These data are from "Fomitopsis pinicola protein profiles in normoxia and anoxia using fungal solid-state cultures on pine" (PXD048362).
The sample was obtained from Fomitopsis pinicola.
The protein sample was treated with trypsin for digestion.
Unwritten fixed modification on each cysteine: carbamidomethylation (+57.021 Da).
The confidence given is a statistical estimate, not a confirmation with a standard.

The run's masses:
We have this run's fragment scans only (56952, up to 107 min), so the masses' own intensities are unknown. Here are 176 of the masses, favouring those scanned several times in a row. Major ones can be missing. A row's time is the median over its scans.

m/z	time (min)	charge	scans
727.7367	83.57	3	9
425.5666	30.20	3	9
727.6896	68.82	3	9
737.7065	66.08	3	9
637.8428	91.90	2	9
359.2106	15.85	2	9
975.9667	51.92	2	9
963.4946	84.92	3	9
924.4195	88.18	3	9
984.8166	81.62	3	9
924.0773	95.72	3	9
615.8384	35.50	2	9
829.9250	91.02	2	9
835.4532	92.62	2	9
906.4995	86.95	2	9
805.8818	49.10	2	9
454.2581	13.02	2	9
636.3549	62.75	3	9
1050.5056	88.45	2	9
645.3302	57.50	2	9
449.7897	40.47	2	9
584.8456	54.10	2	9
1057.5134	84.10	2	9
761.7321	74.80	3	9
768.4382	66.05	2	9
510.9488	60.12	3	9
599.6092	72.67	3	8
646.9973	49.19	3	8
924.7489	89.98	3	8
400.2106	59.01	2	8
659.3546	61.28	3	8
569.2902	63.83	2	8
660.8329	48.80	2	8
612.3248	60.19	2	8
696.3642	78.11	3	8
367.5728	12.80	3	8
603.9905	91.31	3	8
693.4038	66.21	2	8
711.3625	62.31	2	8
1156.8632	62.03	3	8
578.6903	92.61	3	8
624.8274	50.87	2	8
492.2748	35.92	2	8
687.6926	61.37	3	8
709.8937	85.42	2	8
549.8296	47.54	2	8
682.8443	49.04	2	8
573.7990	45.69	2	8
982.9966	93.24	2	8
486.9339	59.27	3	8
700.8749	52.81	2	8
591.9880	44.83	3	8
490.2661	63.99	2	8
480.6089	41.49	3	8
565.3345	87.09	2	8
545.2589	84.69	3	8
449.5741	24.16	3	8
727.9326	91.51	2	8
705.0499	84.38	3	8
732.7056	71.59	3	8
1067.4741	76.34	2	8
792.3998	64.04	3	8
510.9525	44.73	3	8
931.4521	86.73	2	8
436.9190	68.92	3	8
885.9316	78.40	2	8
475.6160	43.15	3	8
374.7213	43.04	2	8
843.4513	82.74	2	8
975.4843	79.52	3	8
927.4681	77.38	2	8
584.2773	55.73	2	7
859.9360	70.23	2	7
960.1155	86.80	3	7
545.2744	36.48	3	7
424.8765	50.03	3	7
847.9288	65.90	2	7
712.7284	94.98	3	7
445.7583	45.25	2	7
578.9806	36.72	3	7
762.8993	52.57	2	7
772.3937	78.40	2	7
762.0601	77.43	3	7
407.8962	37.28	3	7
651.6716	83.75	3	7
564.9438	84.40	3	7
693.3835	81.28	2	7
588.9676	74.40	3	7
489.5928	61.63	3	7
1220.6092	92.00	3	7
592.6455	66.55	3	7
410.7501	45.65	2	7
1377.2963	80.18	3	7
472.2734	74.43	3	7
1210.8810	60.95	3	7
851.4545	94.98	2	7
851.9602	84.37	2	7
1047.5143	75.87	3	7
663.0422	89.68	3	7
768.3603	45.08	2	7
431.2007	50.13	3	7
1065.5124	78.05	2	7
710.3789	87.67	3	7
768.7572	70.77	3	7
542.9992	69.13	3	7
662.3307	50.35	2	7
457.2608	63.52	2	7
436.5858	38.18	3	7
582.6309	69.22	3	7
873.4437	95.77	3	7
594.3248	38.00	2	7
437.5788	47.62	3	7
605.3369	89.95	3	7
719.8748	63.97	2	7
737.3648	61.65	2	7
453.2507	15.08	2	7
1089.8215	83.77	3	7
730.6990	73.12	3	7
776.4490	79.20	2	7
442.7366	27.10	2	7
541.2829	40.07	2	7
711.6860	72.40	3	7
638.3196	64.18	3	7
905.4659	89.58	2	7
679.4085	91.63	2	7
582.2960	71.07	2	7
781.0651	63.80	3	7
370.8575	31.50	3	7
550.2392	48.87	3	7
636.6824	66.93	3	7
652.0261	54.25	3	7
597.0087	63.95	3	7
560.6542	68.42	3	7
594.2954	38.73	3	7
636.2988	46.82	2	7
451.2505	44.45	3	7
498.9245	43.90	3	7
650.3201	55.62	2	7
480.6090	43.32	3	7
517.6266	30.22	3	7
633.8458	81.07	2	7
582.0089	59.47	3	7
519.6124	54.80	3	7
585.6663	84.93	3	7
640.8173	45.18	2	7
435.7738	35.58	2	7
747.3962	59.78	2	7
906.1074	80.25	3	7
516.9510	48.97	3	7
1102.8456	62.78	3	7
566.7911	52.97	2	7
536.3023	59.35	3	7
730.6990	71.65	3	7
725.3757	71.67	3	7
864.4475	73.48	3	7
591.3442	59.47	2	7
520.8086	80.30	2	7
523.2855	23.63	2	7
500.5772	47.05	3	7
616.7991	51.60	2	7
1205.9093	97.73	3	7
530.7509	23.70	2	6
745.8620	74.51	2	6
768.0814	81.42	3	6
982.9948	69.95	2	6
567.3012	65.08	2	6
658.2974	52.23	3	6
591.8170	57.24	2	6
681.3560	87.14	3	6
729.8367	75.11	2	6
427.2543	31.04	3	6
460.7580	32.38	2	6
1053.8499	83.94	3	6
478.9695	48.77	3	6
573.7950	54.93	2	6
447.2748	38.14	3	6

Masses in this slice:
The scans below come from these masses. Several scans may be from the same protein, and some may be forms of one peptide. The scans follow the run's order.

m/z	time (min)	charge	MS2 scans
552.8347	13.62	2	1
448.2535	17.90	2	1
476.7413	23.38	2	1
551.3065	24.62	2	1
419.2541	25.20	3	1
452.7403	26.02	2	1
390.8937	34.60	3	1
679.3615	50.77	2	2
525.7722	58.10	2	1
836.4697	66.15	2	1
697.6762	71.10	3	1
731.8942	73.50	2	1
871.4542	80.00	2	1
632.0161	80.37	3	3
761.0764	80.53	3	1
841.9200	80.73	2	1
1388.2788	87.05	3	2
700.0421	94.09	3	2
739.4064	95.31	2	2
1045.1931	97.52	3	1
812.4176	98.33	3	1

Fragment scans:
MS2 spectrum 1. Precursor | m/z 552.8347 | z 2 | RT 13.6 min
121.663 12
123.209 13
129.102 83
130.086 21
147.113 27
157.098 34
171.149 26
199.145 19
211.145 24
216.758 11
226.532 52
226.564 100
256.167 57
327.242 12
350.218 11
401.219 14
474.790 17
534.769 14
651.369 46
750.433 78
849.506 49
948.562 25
Peptide candidates:
1. GVVVVTSSTKK, probability 99%
From: NADP-dependent oxidoreductase domain-containing protein (FOMPIDRAFT_1029351, S8FLJ3, Fomitopsis schrenkii)
Annotation: 147.11 is y1 +K, 651.37 is y6, 750.43 is y7 +V, 849.51 is y8 +V, 474.79 is y9++ +V, 157.10 is b2 +GV, 256.17 is b3 +V, 130.09 is y1-NH3, 129.10 is a2, 171.15 is internal VV-CO, 199.15 is internal VV

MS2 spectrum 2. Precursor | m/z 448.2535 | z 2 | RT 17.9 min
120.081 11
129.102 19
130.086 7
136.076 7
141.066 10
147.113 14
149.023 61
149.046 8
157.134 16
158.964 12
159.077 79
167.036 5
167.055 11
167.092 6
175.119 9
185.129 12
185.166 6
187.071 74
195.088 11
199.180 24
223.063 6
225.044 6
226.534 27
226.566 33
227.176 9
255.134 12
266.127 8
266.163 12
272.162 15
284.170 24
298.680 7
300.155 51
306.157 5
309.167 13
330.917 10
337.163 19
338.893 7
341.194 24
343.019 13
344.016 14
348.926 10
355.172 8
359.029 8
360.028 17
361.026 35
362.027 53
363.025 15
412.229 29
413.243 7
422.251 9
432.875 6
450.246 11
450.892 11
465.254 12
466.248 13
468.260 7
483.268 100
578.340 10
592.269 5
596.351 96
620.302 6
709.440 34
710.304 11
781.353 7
Peptide candidates:
1. DALLAAGHK, probability 99%
From: Amidase domain-containing protein (FOMPIDRAFT_1045800, S8FTI5, Fomitopsis schrenkii)
Annotation: 147.11 is y1 +K, 284.17 is y2 +H, 341.19 is y3 +G, 412.23 is y4 +A, 483.27 is y5 +A, 596.35 is y6 +L, 298.68 is y6++, 709.44 is y7 +L, 187.07 is b2 +DA, 300.16 is b3 +L, 413.24 is b4 +L, 129.10 is y1-H2O, 130.09 is y1-NH3, 266.16 is y2-H2O, 159.08 is a2, 272.16 is a3, 157.13 is internal AL-CO, 167.09 is internal GH-CO, 185.13 is internal AL, 195.09 is internal GH, 199.18 is internal LL-CO, 227.18 is internal LL, 266.13 is internal AGH, 337.16 is internal AAGH

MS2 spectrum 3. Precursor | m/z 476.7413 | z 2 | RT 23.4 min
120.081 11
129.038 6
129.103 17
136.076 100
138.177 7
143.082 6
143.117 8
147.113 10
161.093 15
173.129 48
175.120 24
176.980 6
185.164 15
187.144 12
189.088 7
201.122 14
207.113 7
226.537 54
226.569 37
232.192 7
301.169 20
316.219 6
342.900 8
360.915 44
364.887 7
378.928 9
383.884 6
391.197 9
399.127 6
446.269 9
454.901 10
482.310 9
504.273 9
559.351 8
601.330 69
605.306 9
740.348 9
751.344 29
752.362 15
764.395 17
Peptide candidates:
1. TSYPLSER, probability 98%
From: Lysosomal dipeptide transporter MFSD1 (FOMPIDRAFT_1114022, S8EGS7, Fomitopsis schrenkii)
Annotation: 175.12 is y1 +R, 391.20 is y3 +SE, 504.27 is y4 +L, 601.33 is y5 +P, 301.17 is y5++, 764.40 is y6 +Y, 189.09 is b2 +TS, 161.09 is a2, 136.08 is immonium Y

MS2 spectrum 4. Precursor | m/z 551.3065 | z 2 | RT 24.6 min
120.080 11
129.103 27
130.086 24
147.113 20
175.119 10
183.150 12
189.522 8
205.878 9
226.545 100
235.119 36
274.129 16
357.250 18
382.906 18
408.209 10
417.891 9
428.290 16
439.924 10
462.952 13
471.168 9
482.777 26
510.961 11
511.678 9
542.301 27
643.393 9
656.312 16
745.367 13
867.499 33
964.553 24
Peptide candidates:
1. HPGGPLDAPLK, probability 99%
From: NADP-dependent oxidoreductase domain-containing protein (FOMPIDRAFT_1029351, S8FLJ3, Fomitopsis schrenkii)
Annotation: 147.11 is y1 +K, 357.25 is y3 +PL, 428.29 is y4 +A, 867.50 is y9, 964.55 is y10 +P, 482.78 is y10++, 235.12 is b2 +HP, 745.37 is b8, 129.10 is y1-H2O, 130.09 is y1-NH3, 274.13 is b3-H2O, 656.31 is b7-H2O, 542.30 is precursor-H2O++

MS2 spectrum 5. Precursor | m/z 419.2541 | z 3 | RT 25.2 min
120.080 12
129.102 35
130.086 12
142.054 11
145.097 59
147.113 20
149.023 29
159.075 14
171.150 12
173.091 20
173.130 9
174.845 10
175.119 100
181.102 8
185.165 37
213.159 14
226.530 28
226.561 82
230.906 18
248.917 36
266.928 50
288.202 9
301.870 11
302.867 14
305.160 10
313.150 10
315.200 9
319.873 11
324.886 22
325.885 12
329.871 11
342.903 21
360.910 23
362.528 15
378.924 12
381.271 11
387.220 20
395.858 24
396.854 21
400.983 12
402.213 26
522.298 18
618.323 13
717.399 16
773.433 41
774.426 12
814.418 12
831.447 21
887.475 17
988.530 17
Peptide candidates:
1. IVVLNVNSNRK, probability 90%
From: aspartate kinase (DAEQUDRAFT_727903, A0A165PL05, Daedalea quercina)
Annotation: 147.11 is y1 +K, 618.32 is y5, 717.40 is y6 +V, 831.45 is y7 +N, 522.30 is y9++ +VL, 213.16 is b2 +IV, 129.10 is y1-H2O, 130.09 is y1-NH3, 814.42 is y7-NH3, 185.17 is a2

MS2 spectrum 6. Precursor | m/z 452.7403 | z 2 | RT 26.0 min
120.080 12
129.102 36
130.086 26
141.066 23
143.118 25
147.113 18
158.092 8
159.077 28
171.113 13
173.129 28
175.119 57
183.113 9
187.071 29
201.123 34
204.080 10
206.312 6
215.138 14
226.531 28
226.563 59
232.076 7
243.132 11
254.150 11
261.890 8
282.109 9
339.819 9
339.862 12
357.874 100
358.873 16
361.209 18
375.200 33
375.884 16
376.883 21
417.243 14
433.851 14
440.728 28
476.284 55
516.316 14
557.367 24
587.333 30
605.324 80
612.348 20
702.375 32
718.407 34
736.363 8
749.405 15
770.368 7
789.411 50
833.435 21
Peptide candidates:
1. ADIETSIR, probability 99%
From: NADP-dependent oxidoreductase domain-containing protein (FOMPIDRAFT_1029351, S8FLJ3, Fomitopsis schrenkii)
Annotation: 175.12 is y1 +R, 476.28 is y4 +TSI, 605.32 is y5 +E, 718.41 is y6 +I, 833.44 is y7 +D, 187.07 is b2 +AD, 158.09 is y1-NH3, 159.08 is a2
Probably co-isolated: LSDAVIER, 2+, precursor 451.75. Ions: 201.12 is b2, 417.24 is y3, 516.32 is y4, 702.38 is y6, 789.41 is y7

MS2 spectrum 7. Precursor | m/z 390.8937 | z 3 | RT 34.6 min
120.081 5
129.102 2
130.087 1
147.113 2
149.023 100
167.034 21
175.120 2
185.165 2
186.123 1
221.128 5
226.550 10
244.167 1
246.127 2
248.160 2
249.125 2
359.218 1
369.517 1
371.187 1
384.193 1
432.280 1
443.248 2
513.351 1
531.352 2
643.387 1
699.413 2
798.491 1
Peptide candidates:
1. VCIVGELRPK, probability 90%
From: Oxysterol-binding protein (FOMPIDRAFT_1024777, S8DZT2, Fomitopsis schrenkii)
Annotation: 147.11 is y1 +K, 244.17 is y2 +P, 513.35 is y4 +LR, 699.41 is y6 +GE, 798.49 is y7 +V, 129.10 is y1-H2O, 130.09 is y1-NH3

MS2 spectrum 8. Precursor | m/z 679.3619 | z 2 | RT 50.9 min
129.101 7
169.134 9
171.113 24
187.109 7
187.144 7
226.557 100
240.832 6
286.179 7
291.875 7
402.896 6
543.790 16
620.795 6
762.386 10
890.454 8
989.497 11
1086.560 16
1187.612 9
Peptide candidates:
1. VATPVQNMLEQK, probability 90%
From: Peptidase A1 domain-containing protein (FOMPIDRAFT_1145956, S8E851, Fomitopsis schrenkii)
Annotation: 762.39 is y6, 890.45 is y7 +Q, 989.50 is y8 +V, 1086.56 is y9 +P, 543.79 is y9++, 1187.61 is y10 +T, 171.11 is b2 +VA, 129.10 is y1-H2O

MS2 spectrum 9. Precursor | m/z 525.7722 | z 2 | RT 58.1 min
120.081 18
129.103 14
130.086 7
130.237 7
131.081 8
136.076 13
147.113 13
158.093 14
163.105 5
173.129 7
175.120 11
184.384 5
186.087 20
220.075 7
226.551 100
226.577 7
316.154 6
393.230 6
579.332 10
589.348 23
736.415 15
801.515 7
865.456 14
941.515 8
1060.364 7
Peptide candidates:
1. NAEFPVFAR, probability 90%
From: RraA-like protein (FOMPIDRAFT_1027795, S8FTJ2, Fomitopsis schrenkii)
Annotation: 175.12 is y1 +R, 393.23 is y3 +FA, 589.35 is y5 +PV, 736.42 is y6 +F, 865.46 is y7 +E, 186.09 is b2 +NA, 158.09 is a2, 120.08 is immonium F

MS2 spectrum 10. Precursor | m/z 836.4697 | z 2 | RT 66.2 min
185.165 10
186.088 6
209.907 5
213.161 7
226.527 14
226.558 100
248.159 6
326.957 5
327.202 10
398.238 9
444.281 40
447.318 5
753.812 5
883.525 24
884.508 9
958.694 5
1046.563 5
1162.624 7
Peptide candidates:
1. VLNALDYPAATVPVTK, probability 90%
From: Amidase domain-containing protein (FOMPIDRAFT_1045800, S8FTI5, Fomitopsis schrenkii)
Annotation: 248.16 is y2 +TK, 444.28 is y4 +PV, 883.53 is y9, 213.16 is b2 +VL, 327.20 is b3 +N, 398.24 is b4 +A, 185.17 is a2

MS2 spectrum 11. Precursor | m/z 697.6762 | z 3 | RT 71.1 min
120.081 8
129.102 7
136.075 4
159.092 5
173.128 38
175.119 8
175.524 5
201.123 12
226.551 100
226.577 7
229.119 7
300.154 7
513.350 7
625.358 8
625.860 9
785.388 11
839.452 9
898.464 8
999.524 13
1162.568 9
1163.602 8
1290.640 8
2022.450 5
Peptide candidates:
1. SLEGWDLQYTLSESHAVR, probability 90%
From: Eukaryotic translation initiation factor 2A (FOMPIDRAFT_1024669, S8E0Q7, Fomitopsis schrenkii)
Annotation: 175.12 is y1 +R, 785.39 is y7, 898.46 is y8 +L, 999.52 is y9 +T, 1162.57 is y10 +Y, 1290.64 is y11 +Q, 201.12 is b2 +SL, 173.13 is a2, 300.15 is internal LEG, 136.08 is immonium Y, 159.09 is immonium W

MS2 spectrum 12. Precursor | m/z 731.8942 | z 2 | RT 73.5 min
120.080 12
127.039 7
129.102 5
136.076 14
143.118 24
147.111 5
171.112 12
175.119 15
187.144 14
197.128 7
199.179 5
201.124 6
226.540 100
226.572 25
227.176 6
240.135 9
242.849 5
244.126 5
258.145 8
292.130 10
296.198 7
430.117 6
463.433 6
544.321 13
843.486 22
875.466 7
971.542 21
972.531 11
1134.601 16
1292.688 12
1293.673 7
Peptide candidates:
1. GISAYQLWQIQR, probability 99%
From: Amidase domain-containing protein (FOMPIDRAFT_1045800, S8FTI5, Fomitopsis schrenkii)
Annotation: 175.12 is y1 +R, 544.32 is y4 +QIQ, 843.49 is y6 +LW, 971.54 is y7 +Q, 1134.60 is y8 +Y, 171.11 is b2 +GI, 258.15 is b3 +S, 240.14 is b3-H2O, 143.12 is a2, 136.08 is immonium Y

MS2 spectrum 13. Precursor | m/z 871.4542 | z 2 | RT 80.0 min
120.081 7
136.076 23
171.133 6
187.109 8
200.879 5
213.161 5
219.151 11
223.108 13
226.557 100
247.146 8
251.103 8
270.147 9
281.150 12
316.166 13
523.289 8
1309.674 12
Peptide candidates:
1. VFSVSTGEELVAFTQK, probability 60%
From: Eukaryotic translation initiation factor 2A (FOMPIDRAFT_1024669, S8E0Q7, Fomitopsis schrenkii), if the peptide is right
Annotation: 523.29 is y4, 1309.67 is y12, 247.15 is b2 +VF, 316.17 is b3-H2O, 219.15 is a2, 120.08 is immonium F

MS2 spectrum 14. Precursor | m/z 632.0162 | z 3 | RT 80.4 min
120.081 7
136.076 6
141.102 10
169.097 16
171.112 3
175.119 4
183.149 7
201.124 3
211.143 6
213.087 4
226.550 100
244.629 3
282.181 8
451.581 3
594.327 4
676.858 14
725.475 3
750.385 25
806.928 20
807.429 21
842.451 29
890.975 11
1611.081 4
Peptide candidates:
1. IPALFNGLYGLRPSYGR, probability 90%
From: Amidase domain-containing protein (FOMPIDRAFT_1045800, S8FTI5, Fomitopsis schrenkii)
Annotation: 175.12 is y1 +R, 676.86 is y12++, 750.39 is y13++ +F, 806.93 is y14++ +L, 842.45 is y15++ +A, 890.98 is y16++ +P, 211.14 is b2 +IP, 282.18 is b3 +A, 183.15 is a2, 141.10 is internal PA-CO, 169.10 is internal PA, 171.11 is internal GL, 120.08 is immonium F, 136.08 is immonium Y, 807.43 is y14++ 13C

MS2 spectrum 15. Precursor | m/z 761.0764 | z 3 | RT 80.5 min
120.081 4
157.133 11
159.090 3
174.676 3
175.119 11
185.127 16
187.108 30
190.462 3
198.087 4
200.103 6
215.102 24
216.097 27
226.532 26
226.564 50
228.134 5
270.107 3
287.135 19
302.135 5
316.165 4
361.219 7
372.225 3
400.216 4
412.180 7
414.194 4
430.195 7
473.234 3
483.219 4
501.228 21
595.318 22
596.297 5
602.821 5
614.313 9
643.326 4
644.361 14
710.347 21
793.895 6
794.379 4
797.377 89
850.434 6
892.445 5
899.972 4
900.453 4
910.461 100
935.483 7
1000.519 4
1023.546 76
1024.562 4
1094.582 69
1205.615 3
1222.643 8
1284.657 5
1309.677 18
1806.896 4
Peptide candidates:
1. ALVQAVLSQSPWNKDPLCVR, probability 90%
From: Amidase domain-containing protein (FOMPIDRAFT_1045800, S8FTI5, Fomitopsis schrenkii)
Annotation: 175.12 is y1 +R, 644.36 is y5, 1284.66 is y10, 793.90 is y13++ +SQS, 850.43 is y14++ +L, 899.97 is y15++ +V, 935.48 is y16++ +A, 185.13 is b2 +AL, 157.13 is a2, 159.09 is immonium W

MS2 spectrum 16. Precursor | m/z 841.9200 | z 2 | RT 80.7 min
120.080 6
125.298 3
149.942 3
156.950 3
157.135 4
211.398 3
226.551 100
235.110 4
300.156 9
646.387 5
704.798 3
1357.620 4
Peptide candidates:
1. LADFSTCELSDALIK, probability 60%
From: RraA-like protein (FOMPIDRAFT_1027795, S8FTJ2, Fomitopsis schrenkii), if the peptide is right
Annotation: 646.39 is y6, 300.16 is b3 +LAD, 157.14 is a2, 120.08 is immonium F

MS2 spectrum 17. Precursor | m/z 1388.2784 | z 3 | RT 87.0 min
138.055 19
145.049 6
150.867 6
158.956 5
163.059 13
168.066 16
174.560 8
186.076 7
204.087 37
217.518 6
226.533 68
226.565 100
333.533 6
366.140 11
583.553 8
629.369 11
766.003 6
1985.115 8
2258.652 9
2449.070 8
Peptide candidates: no confident match

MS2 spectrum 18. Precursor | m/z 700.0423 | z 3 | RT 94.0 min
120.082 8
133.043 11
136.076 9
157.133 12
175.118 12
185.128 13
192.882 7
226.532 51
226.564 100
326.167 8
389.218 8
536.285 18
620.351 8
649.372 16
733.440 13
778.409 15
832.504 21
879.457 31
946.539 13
Peptide candidates:
1. AIVAHQLVNCLTEIFVDR, probability 99%
From: Amidase domain-containing protein (FOMPIDRAFT_1045800, S8FTI5, Fomitopsis schrenkii)
Annotation: 175.12 is y1 +R, 389.22 is y3 +VD, 536.29 is y4 +F, 649.37 is y5 +I, 778.41 is y6 +E, 879.46 is y7 +T, 185.13 is b2 +AI, 620.35 is b6, 733.44 is b7 +L, 832.50 is b8 +V, 946.54 is b9 +N, 157.13 is a2, 120.08 is immonium F, 133.04 is immonium C(cam)

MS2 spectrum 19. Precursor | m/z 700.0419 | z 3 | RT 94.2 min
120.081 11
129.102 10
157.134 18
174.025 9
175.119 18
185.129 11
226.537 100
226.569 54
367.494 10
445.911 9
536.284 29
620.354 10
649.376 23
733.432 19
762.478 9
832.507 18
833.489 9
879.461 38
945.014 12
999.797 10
The same precursor as scan 18 and at about the same time. The peaks in common include scan 18's b2, b6, b7, b8, y1, y4 and y7.
Peptide candidates:
1. AIVAHQLVNCLTEIFVDR, probability 90%
From: Amidase domain-containing protein (FOMPIDRAFT_1045800, S8FTI5, Fomitopsis schrenkii)
Annotation: 175.12 is y1 +R, 536.28 is y4 +FVD, 879.46 is y7 +TEI, 185.13 is b2 +AI, 620.35 is b6, 733.43 is b7 +L, 832.51 is b8 +V, 157.13 is a2, 120.08 is immonium F

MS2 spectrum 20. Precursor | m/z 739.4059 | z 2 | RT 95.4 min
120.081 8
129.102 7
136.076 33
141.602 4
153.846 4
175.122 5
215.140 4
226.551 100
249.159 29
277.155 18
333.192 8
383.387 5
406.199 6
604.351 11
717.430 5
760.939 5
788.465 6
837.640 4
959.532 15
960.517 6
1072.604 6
Peptide candidates:
1. YLELGNAISAIWK, probability 99%
From: Amidase domain-containing protein (FOMPIDRAFT_1045800, S8FTI5, Fomitopsis schrenkii)
Annotation: 333.19 is y2 +WK, 604.35 is y5 +SAI, 717.43 is y6 +I, 788.47 is y7 +A, 959.53 is y9 +GN, 1072.60 is y10 +L, 277.16 is b2 +YL, 406.20 is b3 +E, 129.10 is y1-H2O, 249.16 is a2, 136.08 is immonium Y

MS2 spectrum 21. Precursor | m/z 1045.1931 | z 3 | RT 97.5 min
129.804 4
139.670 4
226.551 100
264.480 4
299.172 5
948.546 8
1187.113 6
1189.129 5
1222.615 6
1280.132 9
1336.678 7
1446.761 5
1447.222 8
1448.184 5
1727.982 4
Peptide candidates:
1. LQGYLDAGDLELTEADIEAIDAAGLTGSRR, probability 60%
From: NADP-dependent oxidoreductase domain-containing protein (FOMPIDRAFT_1029351, S8FLJ3, Fomitopsis schrenkii), if the peptide is right
Annotation: 1187.11 is y23++, 1222.62 is y24++ +A, 1280.13 is y25++ +D, 1336.68 is y26++ +L, 299.17 is b3 +LQG

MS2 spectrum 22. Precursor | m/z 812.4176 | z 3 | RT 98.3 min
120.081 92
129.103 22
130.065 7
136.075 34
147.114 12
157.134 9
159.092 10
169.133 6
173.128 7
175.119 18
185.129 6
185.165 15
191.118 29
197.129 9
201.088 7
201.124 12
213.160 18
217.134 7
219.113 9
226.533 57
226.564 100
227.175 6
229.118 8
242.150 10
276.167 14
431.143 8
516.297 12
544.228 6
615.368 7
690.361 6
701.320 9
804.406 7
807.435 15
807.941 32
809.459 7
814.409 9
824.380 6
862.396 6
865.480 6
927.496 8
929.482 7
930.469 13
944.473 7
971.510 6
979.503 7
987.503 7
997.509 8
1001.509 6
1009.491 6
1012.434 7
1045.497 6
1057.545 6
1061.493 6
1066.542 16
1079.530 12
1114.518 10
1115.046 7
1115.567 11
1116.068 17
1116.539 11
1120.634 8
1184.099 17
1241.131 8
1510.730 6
Peptide candidates: no peptide assigned

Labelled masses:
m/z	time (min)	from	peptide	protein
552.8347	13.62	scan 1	GVVVVTSSTKK	NADP-dependent oxidoreductase domain-containing protein (S8FLJ3)
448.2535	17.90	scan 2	DALLAAGHK	Amidase domain-containing protein (S8FTI5)
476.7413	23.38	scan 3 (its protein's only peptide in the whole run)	TSYPLSER	Lysosomal dipeptide transporter MFSD1 (S8EGS7) (rests on one peptide)
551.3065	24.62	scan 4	HPGGPLDAPLK	NADP-dependent oxidoreductase domain-containing protein (S8FLJ3)
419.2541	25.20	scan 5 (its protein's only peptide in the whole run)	IVVLNVNSNRK	aspartate kinase (A0A165PL05) (rests on one peptide)
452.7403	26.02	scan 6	ADIETSIR	NADP-dependent oxidoreductase domain-containing protein (S8FLJ3)
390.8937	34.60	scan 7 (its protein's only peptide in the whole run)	VCIVGELRPK	Oxysterol-binding protein (S8DZT2) (rests on one peptide)
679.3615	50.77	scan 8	VATPVQNMLEQK	Peptidase A1 domain-containing protein (S8E851)
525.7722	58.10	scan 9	NAEFPVFAR	RraA-like protein (S8FTJ2)
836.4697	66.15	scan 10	VLNALDYPAATVPVTK	Amidase domain-containing protein (S8FTI5)
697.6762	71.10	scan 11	SLEGWDLQYTLSESHAVR	Eukaryotic translation initiation factor 2A (S8E0Q7)
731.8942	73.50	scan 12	GISAYQLWQIQR	Amidase domain-containing protein (S8FTI5)
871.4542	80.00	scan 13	VFSVSTGEELVAFTQK (uncertain)	Eukaryotic translation initiation factor 2A (S8E0Q7), if the peptide is right
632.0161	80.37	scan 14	IPALFNGLYGLRPSYGR	Amidase domain-containing protein (S8FTI5)
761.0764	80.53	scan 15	ALVQAVLSQSPWNKDPLCVR	Amidase domain-containing protein (S8FTI5)
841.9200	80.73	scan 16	LADFSTCELSDALIK (uncertain)	RraA-like protein (S8FTJ2), if the peptide is right
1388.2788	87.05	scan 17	unlabelled	-
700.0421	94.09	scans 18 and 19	AIVAHQLVNCLTEIFVDR	Amidase domain-containing protein (S8FTI5)
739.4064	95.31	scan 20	YLELGNAISAIWK	Amidase domain-containing protein (S8FTI5)
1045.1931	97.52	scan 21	LQGYLDAGDLELTEADIEAIDAAGLTGSRR (uncertain)	NADP-dependent oxidoreductase domain-containing protein (S8FLJ3), if the peptide is right
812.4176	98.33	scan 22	unlabelled	-

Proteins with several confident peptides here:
- Scans 1, 4 and 6: 3 peptides of NADP-dependent oxidoreductase domain-containing protein (FOMPIDRAFT_1029351, S8FLJ3, Fomitopsis schrenkii). These scans cover residues 81-88, 195-205 and 227-237 of its 269 residues. Scan 21 may belong here too.
- Scans 2, 10, 12, 14, 15, 18, 19 and 20: 7 peptides of Amidase domain-containing protein (FOMPIDRAFT_1045800, S8FTI5, Fomitopsis schrenkii). These scans cover residues 84-101, 233-249, 281-300, 346-354, 363-375, 412-423 and 477-492 of its 561 residues.